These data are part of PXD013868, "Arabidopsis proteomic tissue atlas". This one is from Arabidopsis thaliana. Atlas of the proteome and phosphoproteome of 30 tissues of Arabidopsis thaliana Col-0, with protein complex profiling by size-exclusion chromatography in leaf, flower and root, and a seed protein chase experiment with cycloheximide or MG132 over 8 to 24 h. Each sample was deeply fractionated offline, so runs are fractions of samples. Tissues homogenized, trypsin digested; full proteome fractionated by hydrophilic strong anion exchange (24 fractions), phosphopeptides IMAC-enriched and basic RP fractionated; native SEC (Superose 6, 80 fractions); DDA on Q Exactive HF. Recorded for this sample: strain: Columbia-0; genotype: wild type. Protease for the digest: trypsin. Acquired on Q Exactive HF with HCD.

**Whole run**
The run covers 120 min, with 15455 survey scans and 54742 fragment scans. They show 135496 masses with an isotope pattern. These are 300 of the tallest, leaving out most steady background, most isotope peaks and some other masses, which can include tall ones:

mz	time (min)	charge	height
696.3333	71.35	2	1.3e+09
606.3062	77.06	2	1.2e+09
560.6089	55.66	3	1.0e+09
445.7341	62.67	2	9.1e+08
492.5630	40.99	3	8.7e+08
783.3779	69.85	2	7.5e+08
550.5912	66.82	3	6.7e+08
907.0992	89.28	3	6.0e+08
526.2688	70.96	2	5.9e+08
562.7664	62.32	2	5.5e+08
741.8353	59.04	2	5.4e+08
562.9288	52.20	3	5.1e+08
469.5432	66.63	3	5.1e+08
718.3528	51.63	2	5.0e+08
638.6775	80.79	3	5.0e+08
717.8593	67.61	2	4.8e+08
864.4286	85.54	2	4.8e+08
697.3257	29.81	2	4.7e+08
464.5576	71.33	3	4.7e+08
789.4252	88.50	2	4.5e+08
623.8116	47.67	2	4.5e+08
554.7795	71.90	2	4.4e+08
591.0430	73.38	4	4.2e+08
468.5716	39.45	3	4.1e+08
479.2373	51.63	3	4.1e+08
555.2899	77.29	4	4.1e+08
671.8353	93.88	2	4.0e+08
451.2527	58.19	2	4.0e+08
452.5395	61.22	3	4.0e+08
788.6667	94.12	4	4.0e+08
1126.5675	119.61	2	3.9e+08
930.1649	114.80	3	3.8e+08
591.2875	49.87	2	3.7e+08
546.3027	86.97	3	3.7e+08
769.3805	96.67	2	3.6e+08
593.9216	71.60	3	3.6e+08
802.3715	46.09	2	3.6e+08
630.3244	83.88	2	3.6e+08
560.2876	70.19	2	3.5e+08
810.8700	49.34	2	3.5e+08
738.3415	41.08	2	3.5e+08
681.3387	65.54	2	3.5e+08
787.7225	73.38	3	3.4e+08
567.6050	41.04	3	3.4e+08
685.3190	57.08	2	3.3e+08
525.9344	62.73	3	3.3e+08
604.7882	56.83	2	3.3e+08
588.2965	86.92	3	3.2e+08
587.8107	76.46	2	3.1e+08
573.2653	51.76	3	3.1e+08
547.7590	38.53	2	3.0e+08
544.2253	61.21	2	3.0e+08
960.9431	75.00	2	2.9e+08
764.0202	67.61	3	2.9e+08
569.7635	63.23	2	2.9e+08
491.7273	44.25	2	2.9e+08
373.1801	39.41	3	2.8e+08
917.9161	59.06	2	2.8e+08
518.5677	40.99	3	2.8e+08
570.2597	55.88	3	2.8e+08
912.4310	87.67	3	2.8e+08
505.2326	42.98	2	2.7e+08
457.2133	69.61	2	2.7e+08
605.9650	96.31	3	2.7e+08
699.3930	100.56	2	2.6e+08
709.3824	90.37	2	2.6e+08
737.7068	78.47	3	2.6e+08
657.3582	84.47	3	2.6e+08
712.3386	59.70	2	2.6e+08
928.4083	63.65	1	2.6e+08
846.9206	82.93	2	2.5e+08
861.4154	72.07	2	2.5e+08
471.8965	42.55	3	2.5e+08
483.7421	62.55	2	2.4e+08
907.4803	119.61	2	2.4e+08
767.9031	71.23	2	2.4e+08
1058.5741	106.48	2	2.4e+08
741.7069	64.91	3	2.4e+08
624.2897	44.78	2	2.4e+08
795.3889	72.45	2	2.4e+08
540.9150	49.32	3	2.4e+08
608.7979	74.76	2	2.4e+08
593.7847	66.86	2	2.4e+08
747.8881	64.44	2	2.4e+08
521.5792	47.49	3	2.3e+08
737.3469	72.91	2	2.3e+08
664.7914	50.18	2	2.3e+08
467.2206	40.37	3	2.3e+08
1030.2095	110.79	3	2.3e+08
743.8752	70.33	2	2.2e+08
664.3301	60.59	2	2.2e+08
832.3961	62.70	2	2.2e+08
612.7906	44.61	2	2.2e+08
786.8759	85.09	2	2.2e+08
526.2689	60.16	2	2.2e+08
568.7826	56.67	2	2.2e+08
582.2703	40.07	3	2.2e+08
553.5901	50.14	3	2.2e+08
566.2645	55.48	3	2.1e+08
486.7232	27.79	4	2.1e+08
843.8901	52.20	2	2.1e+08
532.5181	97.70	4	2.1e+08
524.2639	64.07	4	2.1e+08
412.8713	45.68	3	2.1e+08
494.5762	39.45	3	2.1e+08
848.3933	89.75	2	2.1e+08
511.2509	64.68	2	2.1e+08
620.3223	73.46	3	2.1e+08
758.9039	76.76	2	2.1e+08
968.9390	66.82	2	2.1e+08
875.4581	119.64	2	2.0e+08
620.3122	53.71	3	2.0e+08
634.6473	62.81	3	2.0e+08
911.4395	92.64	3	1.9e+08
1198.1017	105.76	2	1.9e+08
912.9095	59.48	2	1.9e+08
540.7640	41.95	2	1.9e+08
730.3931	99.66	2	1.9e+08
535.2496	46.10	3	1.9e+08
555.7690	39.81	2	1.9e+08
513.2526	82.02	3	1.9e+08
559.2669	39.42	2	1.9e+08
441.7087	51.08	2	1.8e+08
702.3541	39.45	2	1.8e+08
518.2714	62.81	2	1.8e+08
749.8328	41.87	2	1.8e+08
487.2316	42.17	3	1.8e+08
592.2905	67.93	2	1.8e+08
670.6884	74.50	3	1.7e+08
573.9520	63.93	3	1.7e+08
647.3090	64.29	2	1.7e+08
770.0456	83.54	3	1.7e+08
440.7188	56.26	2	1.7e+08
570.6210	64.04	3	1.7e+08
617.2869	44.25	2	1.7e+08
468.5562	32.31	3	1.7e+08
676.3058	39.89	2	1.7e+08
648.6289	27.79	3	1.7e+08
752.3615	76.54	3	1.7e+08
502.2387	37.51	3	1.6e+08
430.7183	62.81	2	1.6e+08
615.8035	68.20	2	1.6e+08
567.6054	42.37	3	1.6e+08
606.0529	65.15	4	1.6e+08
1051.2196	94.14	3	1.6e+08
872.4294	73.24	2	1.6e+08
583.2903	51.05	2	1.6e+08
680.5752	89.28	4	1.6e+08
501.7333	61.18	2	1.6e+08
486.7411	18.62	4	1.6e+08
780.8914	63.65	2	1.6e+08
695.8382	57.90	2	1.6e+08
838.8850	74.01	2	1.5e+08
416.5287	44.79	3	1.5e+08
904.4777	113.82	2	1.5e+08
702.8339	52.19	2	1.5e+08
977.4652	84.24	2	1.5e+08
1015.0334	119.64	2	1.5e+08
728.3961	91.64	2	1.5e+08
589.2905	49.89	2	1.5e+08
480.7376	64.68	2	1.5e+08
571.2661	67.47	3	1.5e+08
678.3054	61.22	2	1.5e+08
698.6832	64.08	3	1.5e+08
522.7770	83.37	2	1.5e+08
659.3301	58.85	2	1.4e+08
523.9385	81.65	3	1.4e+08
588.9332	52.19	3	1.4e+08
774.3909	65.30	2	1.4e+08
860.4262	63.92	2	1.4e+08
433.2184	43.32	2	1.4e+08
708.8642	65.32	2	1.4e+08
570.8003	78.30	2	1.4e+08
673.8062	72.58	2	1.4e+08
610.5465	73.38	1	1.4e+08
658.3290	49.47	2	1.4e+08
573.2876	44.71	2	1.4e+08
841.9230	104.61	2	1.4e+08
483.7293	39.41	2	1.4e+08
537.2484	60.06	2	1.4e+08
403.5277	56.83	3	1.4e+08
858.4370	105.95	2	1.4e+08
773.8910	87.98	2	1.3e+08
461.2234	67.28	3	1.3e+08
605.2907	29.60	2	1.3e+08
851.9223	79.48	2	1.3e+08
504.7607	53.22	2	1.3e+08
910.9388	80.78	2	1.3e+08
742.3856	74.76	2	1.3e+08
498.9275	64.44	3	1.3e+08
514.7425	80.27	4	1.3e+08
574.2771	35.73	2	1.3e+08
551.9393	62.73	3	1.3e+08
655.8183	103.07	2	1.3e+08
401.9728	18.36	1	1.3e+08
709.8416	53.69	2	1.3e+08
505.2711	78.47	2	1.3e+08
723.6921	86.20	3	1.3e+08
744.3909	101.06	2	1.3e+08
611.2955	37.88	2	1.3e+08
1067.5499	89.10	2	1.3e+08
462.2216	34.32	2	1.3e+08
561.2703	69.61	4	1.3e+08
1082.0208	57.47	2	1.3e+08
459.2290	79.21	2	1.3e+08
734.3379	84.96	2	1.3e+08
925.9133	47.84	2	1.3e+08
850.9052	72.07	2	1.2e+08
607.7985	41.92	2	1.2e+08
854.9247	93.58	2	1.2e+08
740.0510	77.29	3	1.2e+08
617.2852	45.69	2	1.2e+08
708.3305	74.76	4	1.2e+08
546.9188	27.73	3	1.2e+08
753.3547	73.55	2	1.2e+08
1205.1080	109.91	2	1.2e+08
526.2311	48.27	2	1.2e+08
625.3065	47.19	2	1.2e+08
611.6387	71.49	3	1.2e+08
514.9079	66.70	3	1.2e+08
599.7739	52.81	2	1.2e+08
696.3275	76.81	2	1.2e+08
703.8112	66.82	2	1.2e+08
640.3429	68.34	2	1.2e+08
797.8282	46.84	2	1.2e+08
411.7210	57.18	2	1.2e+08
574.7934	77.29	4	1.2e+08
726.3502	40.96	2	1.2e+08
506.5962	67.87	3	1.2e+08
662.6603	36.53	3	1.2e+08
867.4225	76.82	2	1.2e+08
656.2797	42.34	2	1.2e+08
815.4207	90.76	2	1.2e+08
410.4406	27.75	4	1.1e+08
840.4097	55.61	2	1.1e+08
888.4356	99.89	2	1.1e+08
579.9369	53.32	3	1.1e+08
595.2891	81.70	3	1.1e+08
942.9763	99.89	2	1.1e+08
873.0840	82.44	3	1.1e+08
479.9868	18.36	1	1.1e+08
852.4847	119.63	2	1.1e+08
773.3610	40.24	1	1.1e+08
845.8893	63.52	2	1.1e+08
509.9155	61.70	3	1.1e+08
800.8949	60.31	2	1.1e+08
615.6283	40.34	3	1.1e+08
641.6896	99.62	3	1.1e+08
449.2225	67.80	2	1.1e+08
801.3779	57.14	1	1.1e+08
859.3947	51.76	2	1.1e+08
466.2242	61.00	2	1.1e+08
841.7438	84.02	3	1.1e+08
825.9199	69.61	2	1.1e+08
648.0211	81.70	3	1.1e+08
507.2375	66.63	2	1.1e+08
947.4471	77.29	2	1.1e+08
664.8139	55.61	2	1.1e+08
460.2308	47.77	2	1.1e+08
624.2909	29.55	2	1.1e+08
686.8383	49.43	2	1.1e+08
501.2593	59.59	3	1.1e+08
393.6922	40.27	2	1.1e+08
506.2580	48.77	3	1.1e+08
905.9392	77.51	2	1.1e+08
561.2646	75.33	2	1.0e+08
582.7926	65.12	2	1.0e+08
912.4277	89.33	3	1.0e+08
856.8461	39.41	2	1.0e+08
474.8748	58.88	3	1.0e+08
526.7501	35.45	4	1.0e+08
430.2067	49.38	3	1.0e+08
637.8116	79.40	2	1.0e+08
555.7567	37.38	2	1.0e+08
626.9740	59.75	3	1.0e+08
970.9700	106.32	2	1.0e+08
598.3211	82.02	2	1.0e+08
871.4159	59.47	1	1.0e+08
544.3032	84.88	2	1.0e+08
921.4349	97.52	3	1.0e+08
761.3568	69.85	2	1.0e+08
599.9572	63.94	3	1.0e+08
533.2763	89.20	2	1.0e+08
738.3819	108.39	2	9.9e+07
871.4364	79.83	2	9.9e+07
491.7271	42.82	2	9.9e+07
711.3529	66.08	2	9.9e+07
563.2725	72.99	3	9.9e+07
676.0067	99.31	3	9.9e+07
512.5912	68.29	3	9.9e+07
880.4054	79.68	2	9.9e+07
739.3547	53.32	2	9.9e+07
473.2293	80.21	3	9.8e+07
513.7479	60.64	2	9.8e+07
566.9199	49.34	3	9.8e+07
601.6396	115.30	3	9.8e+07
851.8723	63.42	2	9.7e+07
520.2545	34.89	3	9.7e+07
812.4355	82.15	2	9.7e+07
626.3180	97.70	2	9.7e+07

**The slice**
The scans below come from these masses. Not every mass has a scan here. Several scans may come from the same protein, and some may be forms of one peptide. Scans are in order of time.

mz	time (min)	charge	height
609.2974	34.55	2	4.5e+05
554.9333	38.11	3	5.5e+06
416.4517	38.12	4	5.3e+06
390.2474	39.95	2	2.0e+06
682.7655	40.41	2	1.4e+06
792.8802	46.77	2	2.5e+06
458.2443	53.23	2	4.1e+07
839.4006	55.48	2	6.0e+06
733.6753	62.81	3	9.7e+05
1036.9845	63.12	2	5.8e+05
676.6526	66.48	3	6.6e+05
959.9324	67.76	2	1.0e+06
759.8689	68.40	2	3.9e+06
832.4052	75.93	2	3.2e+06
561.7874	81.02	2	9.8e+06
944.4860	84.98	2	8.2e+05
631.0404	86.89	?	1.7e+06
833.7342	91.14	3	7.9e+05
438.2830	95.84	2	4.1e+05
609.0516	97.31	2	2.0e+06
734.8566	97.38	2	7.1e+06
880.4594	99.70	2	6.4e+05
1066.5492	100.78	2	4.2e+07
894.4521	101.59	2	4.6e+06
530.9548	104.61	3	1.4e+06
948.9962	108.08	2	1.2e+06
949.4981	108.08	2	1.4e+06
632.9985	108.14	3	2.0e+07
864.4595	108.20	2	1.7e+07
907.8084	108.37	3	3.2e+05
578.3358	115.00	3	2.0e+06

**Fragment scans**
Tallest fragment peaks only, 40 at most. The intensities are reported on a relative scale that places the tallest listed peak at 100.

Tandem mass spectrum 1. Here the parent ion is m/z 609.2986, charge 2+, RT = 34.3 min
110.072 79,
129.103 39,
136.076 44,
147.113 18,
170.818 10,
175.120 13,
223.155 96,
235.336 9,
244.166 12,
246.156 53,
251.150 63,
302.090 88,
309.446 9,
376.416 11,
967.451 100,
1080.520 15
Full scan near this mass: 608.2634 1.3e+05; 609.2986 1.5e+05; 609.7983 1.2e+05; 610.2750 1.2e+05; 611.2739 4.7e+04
Assignments: y1 175.12, y2 246.16, y8 967.45, y9 1080.52, b2 251.15, a2 223.16, imm H 110.07, imm Y 136.08
Peptide matches:
  HIYNTVEDAR | 0.90

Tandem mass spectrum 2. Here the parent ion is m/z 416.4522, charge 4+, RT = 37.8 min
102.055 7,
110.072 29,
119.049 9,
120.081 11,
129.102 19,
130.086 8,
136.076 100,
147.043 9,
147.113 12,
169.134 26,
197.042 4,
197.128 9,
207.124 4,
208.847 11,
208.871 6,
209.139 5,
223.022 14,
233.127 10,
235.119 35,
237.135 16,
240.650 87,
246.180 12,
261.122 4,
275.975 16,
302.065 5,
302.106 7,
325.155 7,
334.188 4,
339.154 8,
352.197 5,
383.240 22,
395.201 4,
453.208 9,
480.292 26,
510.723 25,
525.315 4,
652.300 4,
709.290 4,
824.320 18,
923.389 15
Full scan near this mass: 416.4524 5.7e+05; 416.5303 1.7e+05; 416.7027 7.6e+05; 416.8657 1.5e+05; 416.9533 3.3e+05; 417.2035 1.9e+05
Assignments: y1 147.11, y2 246.18, y3 383.24, y4 480.29, y4^2 240.65, y11^2 652.30, b2 261.12, y1-H2O 129.10, y1-NH3 130.09, a2 233.13, int. PV-CO 169.13, int. PV 197.13, int. PH-CO 207.12, int. HV-CO 209.14, int. PH 235.12, int. HV 237.14, int. PHV 334.19, imm H 110.07, imm Y 136.08
Peptide matches:
  YPVDNNHLDDPHVK | 0.90

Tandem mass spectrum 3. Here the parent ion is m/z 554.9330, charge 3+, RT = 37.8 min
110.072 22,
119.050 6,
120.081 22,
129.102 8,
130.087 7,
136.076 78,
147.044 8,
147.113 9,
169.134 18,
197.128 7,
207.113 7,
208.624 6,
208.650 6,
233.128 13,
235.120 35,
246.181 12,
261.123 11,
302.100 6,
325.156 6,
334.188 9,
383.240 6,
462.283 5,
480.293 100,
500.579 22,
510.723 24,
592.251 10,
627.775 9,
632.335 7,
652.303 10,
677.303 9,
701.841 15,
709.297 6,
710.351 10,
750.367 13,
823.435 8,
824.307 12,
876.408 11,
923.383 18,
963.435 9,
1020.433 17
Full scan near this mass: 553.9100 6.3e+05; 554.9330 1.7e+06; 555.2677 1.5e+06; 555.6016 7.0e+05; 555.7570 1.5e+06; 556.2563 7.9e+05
Same neutral mass as scan 2, in a different charge state and at about the same time. The peaks in common include scan 2's b2, y1, y2, y3, y4 and y11^2.
Assignments: y1 147.11, y2 246.18, y3 383.24, y4 480.29, y6 710.35, y7 823.44, y11^2 652.30, y12^2 701.84, y13^2 750.37, y13^3 500.58, b2 261.12, b10^2 592.25, b12^2 709.30, y1-H2O 129.10, y1-NH3 130.09, y4-H2O 462.28, a2 233.13, int. PV-CO 169.13, int. PV 197.13, int. PH 235.12, int. PHV 334.19, int. PVDNNH 677.30, imm H 110.07, imm Y 136.08
Peptide matches:
  YPVDNNHLDDPHVK | 0.99

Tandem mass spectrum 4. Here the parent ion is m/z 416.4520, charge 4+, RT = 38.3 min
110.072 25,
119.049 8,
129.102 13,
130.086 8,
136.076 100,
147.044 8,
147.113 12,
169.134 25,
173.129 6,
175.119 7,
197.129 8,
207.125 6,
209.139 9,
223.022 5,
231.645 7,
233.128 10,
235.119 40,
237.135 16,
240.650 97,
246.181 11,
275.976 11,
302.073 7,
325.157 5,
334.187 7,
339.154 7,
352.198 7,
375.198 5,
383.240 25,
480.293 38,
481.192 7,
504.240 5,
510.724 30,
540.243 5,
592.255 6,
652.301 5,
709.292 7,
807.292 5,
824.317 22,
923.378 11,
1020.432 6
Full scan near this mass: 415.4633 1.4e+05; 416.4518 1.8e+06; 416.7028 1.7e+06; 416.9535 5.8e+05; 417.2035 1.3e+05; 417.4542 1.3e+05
Same precursor as scan 2. Shared peaks include that scan's y1, y2, y3, y4, y4^2 and y11^2.
Assignments: y1 147.11, y2 246.18, y3 383.24, y4 480.29, y4^2 240.65, y11^2 652.30, b10^2 592.26, y1-H2O 129.10, y1-NH3 130.09, a2 233.13, int. PV-CO 169.13, int. PV 197.13, int. PH-CO 207.13, int. HV-CO 209.14, int. PH 235.12, int. HV 237.14, int. PHV 334.19, int. PVDNN 540.24, imm H 110.07, imm Y 136.08
Peptide matches:
  YPVDNNHLDDPHVK | 0.90

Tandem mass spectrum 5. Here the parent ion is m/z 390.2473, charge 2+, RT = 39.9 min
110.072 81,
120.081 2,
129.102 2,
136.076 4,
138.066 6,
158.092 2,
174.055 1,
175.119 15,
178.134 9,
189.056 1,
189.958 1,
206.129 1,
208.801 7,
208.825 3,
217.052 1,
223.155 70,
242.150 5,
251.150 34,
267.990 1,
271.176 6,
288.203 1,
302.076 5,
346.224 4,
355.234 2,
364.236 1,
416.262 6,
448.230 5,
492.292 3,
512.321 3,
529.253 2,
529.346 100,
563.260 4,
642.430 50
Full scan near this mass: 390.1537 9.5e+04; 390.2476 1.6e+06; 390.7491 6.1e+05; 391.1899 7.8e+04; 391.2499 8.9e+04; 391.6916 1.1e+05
Assignments: no ion series assigned
Peptide matches: no confident match

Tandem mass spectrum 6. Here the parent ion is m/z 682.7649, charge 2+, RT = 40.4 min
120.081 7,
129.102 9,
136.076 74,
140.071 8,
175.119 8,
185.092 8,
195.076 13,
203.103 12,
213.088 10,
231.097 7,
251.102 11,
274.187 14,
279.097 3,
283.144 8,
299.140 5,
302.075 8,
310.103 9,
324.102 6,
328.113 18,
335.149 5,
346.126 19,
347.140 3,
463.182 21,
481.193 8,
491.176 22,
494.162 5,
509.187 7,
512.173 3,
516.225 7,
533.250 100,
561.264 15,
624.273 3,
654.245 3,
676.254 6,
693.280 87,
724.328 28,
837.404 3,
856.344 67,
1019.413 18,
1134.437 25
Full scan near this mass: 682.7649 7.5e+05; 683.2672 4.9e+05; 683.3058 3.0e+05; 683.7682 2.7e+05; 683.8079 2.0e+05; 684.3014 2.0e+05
Assignments: y1 175.12, y2 335.15, y4 533.25, y5 693.28, y5^2 347.14, y6 856.34, y7 1019.41, y8 1134.44, b2 231.10, b3 346.13, b4 509.19, y4-NH3 516.23, y5-NH3 676.25, b2-H2O 213.09, b3-H2O 328.11, b4-H2O 491.18, b5-H2O 654.25, a2 203.10, a4 481.19, int. DY-CO 251.10, int. DY 279.10, int. YC[Carbamidomethyl] 324.10, imm Y 136.08
Peptide matches:
  ETDYYC[Carbamidomethyl]PTC[Carbamidomethyl]R | 0.99

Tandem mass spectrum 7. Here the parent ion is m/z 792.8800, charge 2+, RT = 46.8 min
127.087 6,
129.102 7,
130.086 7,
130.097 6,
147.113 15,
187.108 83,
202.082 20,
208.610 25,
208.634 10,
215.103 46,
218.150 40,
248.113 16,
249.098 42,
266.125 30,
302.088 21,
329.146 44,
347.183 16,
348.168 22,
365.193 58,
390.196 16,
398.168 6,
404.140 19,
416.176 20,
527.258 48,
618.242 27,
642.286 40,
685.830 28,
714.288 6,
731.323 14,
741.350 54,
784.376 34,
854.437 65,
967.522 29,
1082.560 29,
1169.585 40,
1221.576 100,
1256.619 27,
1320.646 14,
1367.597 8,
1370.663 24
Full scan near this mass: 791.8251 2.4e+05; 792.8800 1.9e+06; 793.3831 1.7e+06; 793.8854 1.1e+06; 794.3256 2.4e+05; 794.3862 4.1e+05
Assignments: y1 147.11, y2 218.15, y4 390.20, y5 527.26, y6 642.29, y7 741.35, y8 854.44, y9 967.52, y10 1082.56, y11 1169.59, y12 1256.62, y13 1370.66, y13^2 685.83, b2 215.10, b3 329.15, b4 416.18, b6 618.24, b7 731.32, b13 1367.60, y1-H2O 129.10, y1-NH3 130.09, b4-H2O 398.17, b7-NH3 714.29, a2 187.11, parent-NH3^2 784.38, int. NS 202.08, int. NSSD 404.14
Peptide matches:
  DVNSSDIIVDHGDAK | 0.99

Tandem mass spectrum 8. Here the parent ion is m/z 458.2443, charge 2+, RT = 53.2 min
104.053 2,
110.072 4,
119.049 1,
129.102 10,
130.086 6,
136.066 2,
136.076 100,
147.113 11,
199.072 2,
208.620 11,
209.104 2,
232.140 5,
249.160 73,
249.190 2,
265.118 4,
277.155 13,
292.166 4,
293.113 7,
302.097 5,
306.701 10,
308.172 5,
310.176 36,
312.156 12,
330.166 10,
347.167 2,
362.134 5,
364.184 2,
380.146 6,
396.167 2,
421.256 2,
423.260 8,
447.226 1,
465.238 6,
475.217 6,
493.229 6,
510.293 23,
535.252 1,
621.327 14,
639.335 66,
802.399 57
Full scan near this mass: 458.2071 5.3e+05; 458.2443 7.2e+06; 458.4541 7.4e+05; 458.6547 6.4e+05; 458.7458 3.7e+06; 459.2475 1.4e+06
Assignments: y1 147.11, y2 310.18, y3 423.26, y4 510.29, y5 639.34, y6 802.40, b2 277.16, b4 493.23, y1-H2O 129.10, y1-NH3 130.09, y2-H2O 292.17, y5-H2O 621.33, b4-H2O 475.22, a2 249.16, a4 465.24, int. YE-CO 265.12, int. YE 293.11, int. ESL-H2O 312.16, int. ESL 330.17, int. YES-H2O 362.13, int. SLY 364.18, int. YES 380.15, imm Y 136.08
Peptide matches:
  LYESLYK | 0.99

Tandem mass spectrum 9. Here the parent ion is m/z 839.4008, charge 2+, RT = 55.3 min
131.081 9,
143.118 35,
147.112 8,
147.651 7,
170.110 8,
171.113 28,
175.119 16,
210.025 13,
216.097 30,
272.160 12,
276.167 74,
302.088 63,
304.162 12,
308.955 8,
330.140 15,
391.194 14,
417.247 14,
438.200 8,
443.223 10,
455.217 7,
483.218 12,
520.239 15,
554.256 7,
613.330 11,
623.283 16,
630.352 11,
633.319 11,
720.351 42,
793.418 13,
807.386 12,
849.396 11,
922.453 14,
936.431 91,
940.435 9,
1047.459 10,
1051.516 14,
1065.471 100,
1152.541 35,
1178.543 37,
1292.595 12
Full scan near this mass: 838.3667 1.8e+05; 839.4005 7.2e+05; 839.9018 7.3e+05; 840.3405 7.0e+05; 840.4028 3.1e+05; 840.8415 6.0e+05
Assignments: y1 175.12, y2 276.17, y3 391.19, y4 520.24, y5 633.32, y6 720.35, y7 849.40, y8 936.43, y9 1065.47, y10 1178.54, y11 1292.60, b2 171.11, b3 272.16, b6 613.33, y9-H2O 1047.46, b5-NH3 483.22, b9-H2O 940.44, a2 143.12, int. TN 216.10, int. TNN 330.14, int. TNNL 443.22
Peptide matches:
  AVTNNLESESLEDTR | 0.99

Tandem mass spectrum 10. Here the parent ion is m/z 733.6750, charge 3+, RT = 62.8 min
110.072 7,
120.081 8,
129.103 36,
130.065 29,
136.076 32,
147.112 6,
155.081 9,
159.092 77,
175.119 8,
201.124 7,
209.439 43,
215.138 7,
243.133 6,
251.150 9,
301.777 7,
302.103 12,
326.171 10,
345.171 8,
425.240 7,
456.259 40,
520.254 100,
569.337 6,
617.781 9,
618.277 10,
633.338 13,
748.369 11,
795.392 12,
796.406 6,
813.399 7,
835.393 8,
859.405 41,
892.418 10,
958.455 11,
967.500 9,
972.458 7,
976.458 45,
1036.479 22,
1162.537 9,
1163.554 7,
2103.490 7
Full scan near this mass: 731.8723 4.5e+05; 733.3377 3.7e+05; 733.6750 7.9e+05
Assignments: y1 175.12, y4 520.25, y5 633.34, y6 748.37, y7 835.39, y8 892.42, y10 1036.48, b7 813.40, b8 976.46, b9 1162.54, y4-CH4SO 456.26, y5-CH4SO 569.34, b7-H2O 795.39, b8-H2O 958.46, int. IE-CO 215.14, int. IE 243.13, int. DIP 326.17, imm Y 136.08, imm W 159.09
Peptide matches:
  KPIEEESYWGSGSDIPTM[Oxidation]R isolated at M+1 | 0.98

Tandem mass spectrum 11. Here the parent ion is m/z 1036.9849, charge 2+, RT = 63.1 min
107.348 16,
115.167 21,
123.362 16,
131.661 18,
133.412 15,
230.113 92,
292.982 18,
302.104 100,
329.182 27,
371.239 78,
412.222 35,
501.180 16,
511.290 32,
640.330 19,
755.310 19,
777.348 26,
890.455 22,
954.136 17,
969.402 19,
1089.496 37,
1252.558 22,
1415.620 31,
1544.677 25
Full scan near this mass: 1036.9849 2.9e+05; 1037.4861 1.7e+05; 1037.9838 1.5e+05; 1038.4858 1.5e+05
Assignments: y3 371.24, y10 1089.50, y11 1252.56, y12 1415.62, y13 1544.68, b2 230.11, b3 329.18, b4-H2O 412.22, b5-H2O 511.29, b6-H2O 640.33
Peptide matches:
  TQVTVEYYNDN[Deamidated]GAM[Oxidation]VPVR | 0.70
  TQVTVEYYN[Deamidated]DNGAM[Oxidation]VPVR | 0.15
The site of the modification is ambiguous.

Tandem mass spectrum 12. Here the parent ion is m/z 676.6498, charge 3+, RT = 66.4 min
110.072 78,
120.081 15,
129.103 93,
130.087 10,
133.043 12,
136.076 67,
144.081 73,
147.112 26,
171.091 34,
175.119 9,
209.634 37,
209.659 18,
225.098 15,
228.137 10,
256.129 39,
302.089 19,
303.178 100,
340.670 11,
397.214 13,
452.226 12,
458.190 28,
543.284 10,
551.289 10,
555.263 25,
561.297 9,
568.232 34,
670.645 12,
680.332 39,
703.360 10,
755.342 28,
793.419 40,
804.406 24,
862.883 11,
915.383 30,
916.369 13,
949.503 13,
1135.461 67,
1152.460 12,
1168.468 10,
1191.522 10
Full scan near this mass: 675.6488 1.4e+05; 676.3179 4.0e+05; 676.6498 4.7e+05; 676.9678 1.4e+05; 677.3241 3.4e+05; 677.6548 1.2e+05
Assignments: y1 175.12, y2 303.18, y4 555.26, y6 755.34, y7^2 458.19, y9 1135.46, y9^2 568.23, b2 225.10, b4 452.23, b5 551.29, b6 680.33, b6^2 340.67, b7 793.42, b7^2 397.21, b9 949.50, b15^2 862.88, parent-NH3^3 670.65, imm H 110.07, imm C(cam) 133.04, imm Y 136.08
Peptide matches:
  HSNIVELVGYC[Carbamidomethyl]AEHDQR isolated at M+1 | 0.99

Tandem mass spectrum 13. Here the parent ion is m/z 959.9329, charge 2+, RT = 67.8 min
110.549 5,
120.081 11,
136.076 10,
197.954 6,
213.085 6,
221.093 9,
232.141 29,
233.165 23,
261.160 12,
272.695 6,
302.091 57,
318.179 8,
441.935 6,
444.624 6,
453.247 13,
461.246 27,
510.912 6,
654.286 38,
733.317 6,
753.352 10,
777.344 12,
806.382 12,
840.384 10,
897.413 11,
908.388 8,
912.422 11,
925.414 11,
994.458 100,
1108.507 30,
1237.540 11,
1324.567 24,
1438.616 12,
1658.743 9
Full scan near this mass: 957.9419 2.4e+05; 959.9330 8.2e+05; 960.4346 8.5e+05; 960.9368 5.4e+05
Assignments: y2 232.14, y6 654.29, y7 753.35, y8 840.38, y9 897.41, y10 994.46, y11 1108.51, y12 1237.54, y13 1324.57, y14 1438.62, b2 261.16, b3 318.18, b8 925.41, b8-NH3 908.39, a2 233.17, int. GY 221.09, imm F 120.08, imm Y 136.08
Peptide matches:
  FLGYNSENPGSVGSYN[Deamidated]GR | 0.95

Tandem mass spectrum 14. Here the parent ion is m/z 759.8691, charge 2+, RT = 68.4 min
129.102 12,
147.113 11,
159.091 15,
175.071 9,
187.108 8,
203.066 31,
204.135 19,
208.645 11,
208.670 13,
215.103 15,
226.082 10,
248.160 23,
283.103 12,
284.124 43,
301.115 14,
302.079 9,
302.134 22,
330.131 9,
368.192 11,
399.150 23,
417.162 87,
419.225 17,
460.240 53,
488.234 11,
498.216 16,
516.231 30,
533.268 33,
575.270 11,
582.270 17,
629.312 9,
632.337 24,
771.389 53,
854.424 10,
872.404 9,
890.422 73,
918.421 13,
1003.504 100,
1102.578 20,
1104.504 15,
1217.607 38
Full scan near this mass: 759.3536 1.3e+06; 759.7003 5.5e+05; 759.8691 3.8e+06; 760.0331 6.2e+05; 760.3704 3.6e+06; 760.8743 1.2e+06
Assignments: y1 147.11, y2 204.14, y4 419.23, y5 533.27, y6 632.34, y8 890.42, y9 1003.50, y10 1102.58, y11 1217.61, b2 203.07, b3 302.13, b4 417.16, b5 516.23, b6 629.31, y1-H2O 129.10, y2-NH3 187.11, y8-H2O 872.40, b3-H2O 284.12, b4-H2O 399.15, b5-H2O 498.22, a2 175.07, a5 488.23, int. VD 215.10
Peptide matches:
  DSVDVLEEVNSQGK | 0.99
Further peaks fit a co-eluting peptide: ENGLWM[Oxidation]PVDPDTK (2+, m/z 759.35): y2 248.16, b3 301.12, y4 460.24, y5 575.27, y7 771.39, y8 918.42, y9 1104.50

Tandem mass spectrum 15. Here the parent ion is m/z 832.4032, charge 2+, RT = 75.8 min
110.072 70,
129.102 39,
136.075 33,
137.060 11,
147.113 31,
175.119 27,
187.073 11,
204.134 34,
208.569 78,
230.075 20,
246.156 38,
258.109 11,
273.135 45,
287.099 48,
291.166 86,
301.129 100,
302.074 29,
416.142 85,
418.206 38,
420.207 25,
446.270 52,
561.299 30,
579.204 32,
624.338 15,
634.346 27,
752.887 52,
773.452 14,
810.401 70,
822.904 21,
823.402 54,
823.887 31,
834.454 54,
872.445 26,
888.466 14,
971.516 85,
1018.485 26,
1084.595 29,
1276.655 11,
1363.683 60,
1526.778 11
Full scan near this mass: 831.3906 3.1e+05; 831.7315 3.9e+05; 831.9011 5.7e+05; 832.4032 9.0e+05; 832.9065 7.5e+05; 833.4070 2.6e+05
Assignments: y1 175.12, y4 446.27, y5 561.30, y7 773.45, y12 1276.66, y13 1363.68, b2 301.13, a2 273.14, parent-H2O^2 823.40, imm H 110.07, imm Y 136.08
Peptide matches:
  HYSSMGLDLVN[Deamidated]GTIR | 0.99

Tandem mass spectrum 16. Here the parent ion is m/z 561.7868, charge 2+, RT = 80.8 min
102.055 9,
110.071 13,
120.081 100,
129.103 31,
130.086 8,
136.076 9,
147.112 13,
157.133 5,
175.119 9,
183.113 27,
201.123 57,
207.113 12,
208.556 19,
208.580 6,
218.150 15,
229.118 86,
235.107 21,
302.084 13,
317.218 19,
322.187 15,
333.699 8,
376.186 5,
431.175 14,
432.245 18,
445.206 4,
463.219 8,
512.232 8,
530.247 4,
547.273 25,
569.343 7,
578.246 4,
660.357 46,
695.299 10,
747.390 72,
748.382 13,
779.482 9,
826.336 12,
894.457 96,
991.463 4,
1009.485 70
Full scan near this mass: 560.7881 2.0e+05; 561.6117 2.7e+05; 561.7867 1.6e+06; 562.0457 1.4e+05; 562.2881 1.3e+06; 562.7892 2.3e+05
Assignments: y1 147.11, y2 218.15, y3 317.22, y4 432.25, y5 547.27, y6 660.36, y7 747.39, y8 894.46, y9 1009.49, b2 229.12, b3 376.19, b4 463.22, y1-H2O 129.10, y1-NH3 130.09, y5-NH3 530.25, b4-H2O 445.21, a2 201.12, int. FS-CO 207.11, int. FS 235.11, int. SLDD 431.18, imm F 120.08
Peptide matches:
  IDFSLDDVAK | 0.99

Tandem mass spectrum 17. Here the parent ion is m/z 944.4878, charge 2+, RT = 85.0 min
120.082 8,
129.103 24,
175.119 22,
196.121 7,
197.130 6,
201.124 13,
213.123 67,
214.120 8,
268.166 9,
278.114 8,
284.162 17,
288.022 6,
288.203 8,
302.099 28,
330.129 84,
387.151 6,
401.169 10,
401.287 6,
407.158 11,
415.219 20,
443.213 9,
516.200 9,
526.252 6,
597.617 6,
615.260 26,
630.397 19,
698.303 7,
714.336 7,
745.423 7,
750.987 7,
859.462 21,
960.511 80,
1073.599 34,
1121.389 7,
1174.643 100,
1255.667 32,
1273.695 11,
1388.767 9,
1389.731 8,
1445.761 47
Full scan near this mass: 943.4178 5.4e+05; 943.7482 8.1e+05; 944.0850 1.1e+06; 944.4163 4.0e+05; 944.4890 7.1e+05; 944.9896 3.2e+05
Assignments: y1 175.12, y2 288.20, y3 401.29, y6 630.40, y7 745.42, y8 859.46, y9 960.51, y10 1073.60, y11 1174.64, y14 1445.76, b3 330.13, b4 443.21, b6 615.26, b7 714.34, a4 415.22, int. VT 201.12, int. DDIG 401.17
Peptide matches:
  VDDIGDVTITNDGATILR | 0.99

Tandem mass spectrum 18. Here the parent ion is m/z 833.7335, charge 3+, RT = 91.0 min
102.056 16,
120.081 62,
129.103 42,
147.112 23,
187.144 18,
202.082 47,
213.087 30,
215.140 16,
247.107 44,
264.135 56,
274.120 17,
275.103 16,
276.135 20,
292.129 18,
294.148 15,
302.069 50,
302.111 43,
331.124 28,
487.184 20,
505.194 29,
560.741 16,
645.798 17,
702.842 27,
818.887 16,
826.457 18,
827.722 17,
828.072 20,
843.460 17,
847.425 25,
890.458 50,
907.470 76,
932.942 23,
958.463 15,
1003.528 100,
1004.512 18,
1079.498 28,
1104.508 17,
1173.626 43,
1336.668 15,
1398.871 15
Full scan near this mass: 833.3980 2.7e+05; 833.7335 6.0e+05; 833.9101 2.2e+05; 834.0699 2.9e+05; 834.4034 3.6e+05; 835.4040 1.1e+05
Assignments: y1 147.11, y2 294.15, y7 907.47, y13^2 818.89, y15^2 932.94, b2 292.13, y1-H2O 129.10, y2-H2O 276.14, b2-H2O 274.12, b2-NH3 275.10, b4-NH3 505.19, a2 264.14, parent-H2O^3 827.72, imm E 102.06, imm F 120.08
Peptide matches:
  QYETLDLFTNETHPQFQLM[Oxidation]K | 0.90

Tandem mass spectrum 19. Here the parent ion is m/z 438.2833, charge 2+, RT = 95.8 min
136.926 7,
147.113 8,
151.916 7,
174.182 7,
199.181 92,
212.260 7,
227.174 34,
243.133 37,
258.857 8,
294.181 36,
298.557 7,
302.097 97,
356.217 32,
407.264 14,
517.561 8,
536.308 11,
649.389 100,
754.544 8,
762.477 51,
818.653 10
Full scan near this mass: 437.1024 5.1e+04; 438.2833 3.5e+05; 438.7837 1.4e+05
Assignments: y1 147.11, y2 294.18, y3 407.26, y4 536.31, y5 649.39, y6 762.48, b2 227.17, a2 199.18, int. LE 243.13, int. LLE 356.22
Peptide matches:
  ILLEIFK | 0.85
  LLEILFK | 0.05
Another sequence also explains some of the peaks.

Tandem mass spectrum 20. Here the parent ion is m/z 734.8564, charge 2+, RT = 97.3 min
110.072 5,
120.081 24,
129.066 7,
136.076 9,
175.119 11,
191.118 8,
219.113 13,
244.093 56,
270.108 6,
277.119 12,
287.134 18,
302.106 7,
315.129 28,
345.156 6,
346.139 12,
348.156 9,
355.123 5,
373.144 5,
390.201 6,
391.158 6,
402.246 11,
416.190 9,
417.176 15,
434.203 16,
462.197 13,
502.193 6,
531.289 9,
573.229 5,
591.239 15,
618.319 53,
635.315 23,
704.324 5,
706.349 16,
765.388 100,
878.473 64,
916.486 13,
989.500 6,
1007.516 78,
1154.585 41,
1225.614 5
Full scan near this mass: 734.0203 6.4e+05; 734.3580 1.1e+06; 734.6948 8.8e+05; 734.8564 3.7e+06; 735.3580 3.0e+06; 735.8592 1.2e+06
Assignments: y1 175.12, y3 402.25, y4 531.29, y5 618.32, y6 765.39, y7 878.47, y8 1007.52, y9 1154.59, y10 1225.61, b2 129.07, b3 244.09, b4 315.13, b5 462.20, b6 591.24, b7 704.32, y8-H2O 989.50, b6-H2O 573.23, a4 287.13, a5 434.20, int. AF-CO 191.12, int. AF 219.11, int. FE 277.12, int. AFE 348.16, int. FEI 390.20, int. GDAF 391.16, imm F 120.08
Peptide matches:
  AGDAFEIFSENLR | 0.99

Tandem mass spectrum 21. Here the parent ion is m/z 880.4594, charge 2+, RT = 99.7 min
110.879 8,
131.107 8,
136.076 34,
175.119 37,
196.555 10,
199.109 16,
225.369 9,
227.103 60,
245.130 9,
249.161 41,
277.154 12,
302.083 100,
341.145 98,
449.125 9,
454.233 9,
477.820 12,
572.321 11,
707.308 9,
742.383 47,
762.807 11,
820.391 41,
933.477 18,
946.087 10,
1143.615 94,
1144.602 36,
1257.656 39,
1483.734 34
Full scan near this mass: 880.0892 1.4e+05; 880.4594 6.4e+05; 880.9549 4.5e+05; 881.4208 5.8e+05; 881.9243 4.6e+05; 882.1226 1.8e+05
Assignments: y1 175.12, y5 707.31, y6 820.39, y7 933.48, y9 1143.62, y10 1257.66, y12^2 742.38, b2 277.15, a2 249.16, int. PE-CO 199.11, int. PE 227.10, int. PEN 341.15, imm Y 136.08
Peptide matches:
  LYPENPLIIW[Dioxidation]ENAR | 0.85

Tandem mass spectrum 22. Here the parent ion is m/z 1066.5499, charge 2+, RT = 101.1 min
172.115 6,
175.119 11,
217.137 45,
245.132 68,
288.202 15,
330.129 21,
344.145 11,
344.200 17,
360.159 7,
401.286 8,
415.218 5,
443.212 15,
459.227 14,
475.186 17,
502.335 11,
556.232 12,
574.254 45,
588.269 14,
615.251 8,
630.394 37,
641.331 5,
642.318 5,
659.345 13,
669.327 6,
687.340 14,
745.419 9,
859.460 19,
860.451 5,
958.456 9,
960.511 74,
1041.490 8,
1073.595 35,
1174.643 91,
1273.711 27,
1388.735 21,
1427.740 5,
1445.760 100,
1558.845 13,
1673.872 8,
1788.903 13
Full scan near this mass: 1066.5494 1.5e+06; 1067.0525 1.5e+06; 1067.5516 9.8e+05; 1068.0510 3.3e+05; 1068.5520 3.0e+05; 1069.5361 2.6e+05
Relative to scan 17, this peptide measures about 244.12 Da heavier. Shared peaks include that scan's y3, y6, y7, y8, y9, y10, y11 and y14. Shifted by that mass: that scan's b3 to 574.25 (b5 here), b4 to 687.34 (b6 here), b7 to 958.46 (b9 here).
Assignments: y1 175.12, y2 288.20, y3 401.29, y4 502.34, y6 630.39, y7 745.42, y8 859.46, y9 960.51, y10 1073.60, y11 1174.64, y12 1273.71, y13 1388.74, y14 1445.76, y15 1558.85, y16 1673.87, y17 1788.90, b2 245.13, b3 344.20, b4 459.23, b5 574.25, b6 687.34, b9 958.46, y14-H2O 1427.74, b6-H2O 669.33, b10-H2O 1041.49, a2 217.14, a6 659.35, int. VDD 330.13, int. DDI 344.15, int. LVDD 443.21
Peptide matches:
  MLVDDIGDVTITNDGATILR | 0.99

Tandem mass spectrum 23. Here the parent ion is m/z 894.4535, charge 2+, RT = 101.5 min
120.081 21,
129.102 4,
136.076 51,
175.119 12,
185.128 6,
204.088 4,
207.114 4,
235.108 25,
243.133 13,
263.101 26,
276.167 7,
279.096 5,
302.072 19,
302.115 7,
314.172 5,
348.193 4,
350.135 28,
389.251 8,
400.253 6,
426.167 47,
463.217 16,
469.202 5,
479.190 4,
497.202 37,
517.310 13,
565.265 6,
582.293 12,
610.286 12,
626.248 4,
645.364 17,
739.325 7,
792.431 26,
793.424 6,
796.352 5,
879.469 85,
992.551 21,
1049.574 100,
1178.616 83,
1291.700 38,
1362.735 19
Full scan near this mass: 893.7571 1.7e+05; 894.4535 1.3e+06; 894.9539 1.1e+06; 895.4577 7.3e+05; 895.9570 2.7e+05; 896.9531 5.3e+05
Assignments: y1 175.12, y2 276.17, y3 389.25, y4 517.31, y5 645.36, y6 792.43, y7 879.47, y8 992.55, y9 1049.57, y10 1178.62, y11 1291.70, y12 1362.74, b2 263.10, b3 426.17, b4 497.20, b5 610.29, b6 739.33, b7 796.35, b4-H2O 479.19, a2 235.11, a5 582.29, int. AL 185.13, int. LE 243.13, int. DY 279.10, int. ALE 314.17, int. YAL 348.19, int. DYA 350.14, int. DYAL 463.22, imm F 120.08, imm Y 136.08
Peptide matches:
  FDYALEGISFQQLTR | 0.99

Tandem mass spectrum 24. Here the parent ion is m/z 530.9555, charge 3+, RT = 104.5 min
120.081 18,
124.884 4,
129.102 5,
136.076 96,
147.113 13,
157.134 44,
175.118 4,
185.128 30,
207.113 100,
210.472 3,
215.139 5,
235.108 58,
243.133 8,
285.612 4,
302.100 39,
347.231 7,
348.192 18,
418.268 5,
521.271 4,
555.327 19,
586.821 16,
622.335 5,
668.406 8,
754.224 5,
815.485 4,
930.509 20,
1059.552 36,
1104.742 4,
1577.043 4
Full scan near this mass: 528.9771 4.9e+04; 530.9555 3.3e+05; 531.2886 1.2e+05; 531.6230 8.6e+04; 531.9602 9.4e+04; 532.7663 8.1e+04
Assignments: y1 147.11, y3 347.23, y4 418.27, y5 555.33, y6 668.41, y7 815.49, y8 930.51, y9 1059.55, y10^2 586.82, y11^2 622.34, b2 235.11, b3 348.19, y1-H2O 129.10, y9-H2O^2 521.27, a2 207.11, int. LA-CO 157.13, int. LA 185.13, int. IE-CO 215.14, int. IE 243.13, imm F 120.08, imm Y 136.08
Peptide matches:
  AYLAIEDFLHATVK | 0.99

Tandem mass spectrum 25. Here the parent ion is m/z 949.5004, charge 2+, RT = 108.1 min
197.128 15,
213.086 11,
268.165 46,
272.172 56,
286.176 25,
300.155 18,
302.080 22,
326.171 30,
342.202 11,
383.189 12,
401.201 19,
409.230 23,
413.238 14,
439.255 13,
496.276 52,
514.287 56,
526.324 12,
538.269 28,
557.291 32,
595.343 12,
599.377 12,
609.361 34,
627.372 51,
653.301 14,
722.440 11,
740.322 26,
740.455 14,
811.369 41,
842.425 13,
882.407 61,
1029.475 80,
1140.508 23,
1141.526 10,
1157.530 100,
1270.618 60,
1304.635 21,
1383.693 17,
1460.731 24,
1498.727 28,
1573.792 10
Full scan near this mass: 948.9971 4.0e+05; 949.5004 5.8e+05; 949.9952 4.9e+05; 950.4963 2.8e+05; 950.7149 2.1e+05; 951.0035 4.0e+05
Assignments: y2 272.17, y3 409.23, y4 538.27, y5 653.30, y7 811.37, y8 882.41, y9 1029.48, y10 1157.53, y11 1270.62, y12 1383.69, y13 1498.73, b3 286.18, b5 514.29, b6 627.37, b7 740.46, y10-NH3 1140.51, b2-H2O 197.13, b3-H2O 268.17, b5-H2O 496.28, b6-H2O 609.36, b7-H2O 722.44, a6 599.38, int. ALD 300.16, int. LDL 342.20, int. TALD 401.20, int. ALDL 413.24
Peptide matches:
  LTALDLIQFAASDEHPR isolated at M+1 | 0.99

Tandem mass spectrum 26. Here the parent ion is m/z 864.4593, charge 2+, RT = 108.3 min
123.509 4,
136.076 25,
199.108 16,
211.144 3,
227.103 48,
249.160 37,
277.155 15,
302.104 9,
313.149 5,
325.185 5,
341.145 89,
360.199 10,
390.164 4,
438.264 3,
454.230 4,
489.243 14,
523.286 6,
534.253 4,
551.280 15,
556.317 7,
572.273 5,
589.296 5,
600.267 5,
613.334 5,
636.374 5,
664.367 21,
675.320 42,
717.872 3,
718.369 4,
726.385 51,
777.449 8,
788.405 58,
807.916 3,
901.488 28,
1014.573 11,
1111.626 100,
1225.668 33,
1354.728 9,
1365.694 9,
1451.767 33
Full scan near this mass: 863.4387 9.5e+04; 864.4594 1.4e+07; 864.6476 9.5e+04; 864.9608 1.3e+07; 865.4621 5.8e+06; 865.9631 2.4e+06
Relative to scan 21, this peptide measures about 32.00 Da lighter. Shared peaks include scan 21's b2. Shifted by that mass: scan 21's y5 to 675.32, y6 to 788.41, y7 to 901.49, y9 to 1111.63, y10 to 1225.67.
Assignments: y3 360.20, y4 489.24, y5 675.32, y6 788.41, y7 901.49, y8 1014.57, y9 1111.63, y9^2 556.32, y10 1225.67, y10^2 613.33, y12 1451.77, y12^2 726.39, y13^2 807.92, b2 277.16, y12-NH3^2 717.87, b5-NH3 600.27, a2 249.16, int. PE-CO 199.11, int. PL 211.14, int. PE 227.10, int. NPL 325.19, int. PEN 341.15, int. YPE 390.16, int. ENPL 454.23, int. PENPL 551.28, int. PENPLI 664.37, imm Y 136.08, y12-NH3^2 13C 718.37
Peptide matches:
  LYPENPLIIWENAR | 0.99

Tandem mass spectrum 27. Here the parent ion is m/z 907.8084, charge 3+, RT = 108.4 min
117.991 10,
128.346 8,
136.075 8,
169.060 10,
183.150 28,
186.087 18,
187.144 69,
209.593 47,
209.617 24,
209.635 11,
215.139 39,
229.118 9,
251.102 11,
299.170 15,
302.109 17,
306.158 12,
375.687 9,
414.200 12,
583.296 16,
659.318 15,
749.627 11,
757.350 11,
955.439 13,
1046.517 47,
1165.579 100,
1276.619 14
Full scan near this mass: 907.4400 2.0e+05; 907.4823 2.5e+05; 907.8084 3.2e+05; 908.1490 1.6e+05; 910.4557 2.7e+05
Assignments: y8 955.44, y10 1165.58, y10^2 583.30, b2 186.09, b3 299.17, b2-NH3 169.06, imm Y 136.08
Peptide matches:
  ANLLFQAHFSQLALPISDYNTDLK isolated at M+2 | 0.55

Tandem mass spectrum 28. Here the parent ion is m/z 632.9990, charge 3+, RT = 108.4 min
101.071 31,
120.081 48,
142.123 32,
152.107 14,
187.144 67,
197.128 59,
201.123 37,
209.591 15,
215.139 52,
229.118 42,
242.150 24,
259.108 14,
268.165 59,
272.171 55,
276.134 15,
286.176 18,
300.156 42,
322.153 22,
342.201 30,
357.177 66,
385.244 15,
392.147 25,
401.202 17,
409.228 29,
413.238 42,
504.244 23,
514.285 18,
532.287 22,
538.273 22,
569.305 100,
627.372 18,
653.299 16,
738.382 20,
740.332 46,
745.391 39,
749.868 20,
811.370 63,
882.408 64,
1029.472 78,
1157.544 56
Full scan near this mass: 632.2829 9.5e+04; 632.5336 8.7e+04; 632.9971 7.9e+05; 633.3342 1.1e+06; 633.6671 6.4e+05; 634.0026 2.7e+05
Assignments: y2 272.17, y3 409.23, y4 538.27, y5 653.30, y6 740.33, y7 811.37, y8 882.41, y9 1029.47, y10 1157.54, y13^2 749.87, b2 215.14, b3 286.18, b5 514.29, b6 627.37, b2-H2O 197.13, b3-H2O 268.17, a2 187.14, int. LD-CO 201.12, int. LD 229.12, int. IQ 242.15, int. QF 276.13, int. ALD 300.16, int. LDL 342.20, int. TALD 401.20, int. ALDL 413.24, imm Q 101.07, imm F 120.08
Peptide matches:
  LTALDLIQFAASDEHPR | 0.99

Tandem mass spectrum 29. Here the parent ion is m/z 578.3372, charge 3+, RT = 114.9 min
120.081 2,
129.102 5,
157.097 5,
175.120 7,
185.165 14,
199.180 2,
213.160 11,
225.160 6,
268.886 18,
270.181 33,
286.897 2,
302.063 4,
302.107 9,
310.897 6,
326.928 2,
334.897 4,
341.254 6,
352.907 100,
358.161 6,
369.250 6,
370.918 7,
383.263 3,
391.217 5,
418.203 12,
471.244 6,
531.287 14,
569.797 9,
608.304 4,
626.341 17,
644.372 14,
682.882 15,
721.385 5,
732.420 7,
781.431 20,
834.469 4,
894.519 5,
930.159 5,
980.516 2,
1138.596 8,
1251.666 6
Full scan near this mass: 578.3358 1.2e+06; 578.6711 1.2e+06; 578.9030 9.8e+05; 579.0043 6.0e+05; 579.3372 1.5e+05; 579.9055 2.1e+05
Assignments: y1 175.12, y4 418.20, y5 531.29, y6 644.37, y7 781.43, y7^2 391.22, y8 894.52, y10 1138.60, y10^2 569.80, y11 1251.67, y11^2 626.34, y12^2 682.88, y13^2 732.42, b2 157.10, b3 270.18, b4 369.25, a2 129.10, a4 341.25, int. LV-CO 185.17, int. LV 213.16, int. LDE 358.16, int. GLVI 383.26, int. ILDE 471.24
Peptide matches:
  VGLVILDEIHLLGADR | 0.99

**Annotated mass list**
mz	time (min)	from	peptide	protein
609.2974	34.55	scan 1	HIYNTVEDAR	Uncharacterized protein (A0A178V0I8)
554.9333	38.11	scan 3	YPVDNNHLDDPHVK	BRR2C
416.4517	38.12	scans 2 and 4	YPVDNNHLDDPHVK	BRR2C
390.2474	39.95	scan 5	unknown	-
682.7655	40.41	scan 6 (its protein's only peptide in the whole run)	ETDYYC[Carbamidomethyl]PTC[Carbamidomethyl]R	ATX4 (or a close relative) (rests on one peptide)
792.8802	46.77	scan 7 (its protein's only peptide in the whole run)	DVNSSDIIVDHGDAK	T18B22.90 (rests on one peptide)
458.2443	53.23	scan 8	LYESLYK	BRR2C
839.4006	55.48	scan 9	AVTNNLESESLEDTR	BHLH140
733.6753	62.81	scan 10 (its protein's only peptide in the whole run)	KPIEEESYWGSGSDIPTM[Oxidation]R isolated at M+1	TBL35 (rests on one peptide)
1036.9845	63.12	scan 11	TQVTVEYYNDN[Deamidated]GAM[Oxidation]VPVR (site uncertain)	SAM2
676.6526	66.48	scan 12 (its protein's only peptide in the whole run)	HSNIVELVGYC[Carbamidomethyl]AEHDQR isolated at M+1	SRF3 (rests on one peptide)
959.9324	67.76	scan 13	FLGYNSENPGSVGSYN[Deamidated]GR	Uncharacterized protein (A0A178V0I8)
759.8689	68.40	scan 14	DSVDVLEEVNSQGK	BHLH140
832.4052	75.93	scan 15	HYSSMGLDLVN[Deamidated]GTIR	CCT1
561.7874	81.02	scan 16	IDFSLDDVAK	Uncharacterized protein (A0A178V0I8)
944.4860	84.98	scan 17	VDDIGDVTITNDGATILR	CCT1
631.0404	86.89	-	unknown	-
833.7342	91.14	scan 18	QYETLDLFTNETHPQFQLM[Oxidation]K	BRR2C
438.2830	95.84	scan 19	ILLEIFK	-
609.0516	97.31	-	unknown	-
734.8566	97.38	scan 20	AGDAFEIFSENLR	Uncharacterized protein (A0A178V0I8)
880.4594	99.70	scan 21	LYPENPLIIW[Dioxidation]ENAR	At5g14170
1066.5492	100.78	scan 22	MLVDDIGDVTITNDGATILR	CCT1
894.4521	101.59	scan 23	FDYALEGISFQQLTR	Protein kinase superfamily protein (A0A654F213)
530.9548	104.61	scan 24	AYLAIEDFLHATVK	Protein kinase superfamily protein (A0A654F213)
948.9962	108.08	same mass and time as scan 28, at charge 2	LTALDLIQFAASDEHPR	BRR2C
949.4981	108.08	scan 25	LTALDLIQFAASDEHPR isolated at M+1	BRR2C
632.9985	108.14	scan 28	LTALDLIQFAASDEHPR	BRR2C
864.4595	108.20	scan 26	LYPENPLIIWENAR	At5g14170
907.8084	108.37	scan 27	ANLLFQAHFSQLALPISDYNTDLK isolated at M+2 (uncertain)	BRR2C, if the peptide is right
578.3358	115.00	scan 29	VGLVILDEIHLLGADR	BRR2C

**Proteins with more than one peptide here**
- Scans 1, 13, 16 and 20: 4 peptides of Uncharacterized protein (AXX17_At4g35520, A0A178V0I8). These scans cover residues 629-641, 851-868, 1395-1404 and 2285-2294 of its 2651 residues.
- Scans 2, 3, 4, 8, 18, 25, 28 and 29: 5 peptides of DExH-box ATP-dependent RNA helicase DExH14 (BRR2C, Q9FNQ1). These scans cover residues 771-790, 1346-1352, 1476-1491, 1599-1615 and 1904-1917 of its 2157 residues. Scan 27 may belong here too.
- Scans 9 and 14: 2 peptides of Transcription factor bHLH140 (BHLH140, Q9M041). These scans cover residues 689-703 and 844-857 of its 912 residues.
- Scans 15, 17 and 22: 3 peptides of T-complex protein 1 subunit alpha (CCT1, P28769). These scans cover residues 47-66 and 485-499 of its 545 residues.
- Scans 23 and 24: 2 peptides of Protein kinase superfamily protein (AN1_LOCUS10583, A0A654F213). These scans cover residues 78-92 and 109-122 of its 698 residues.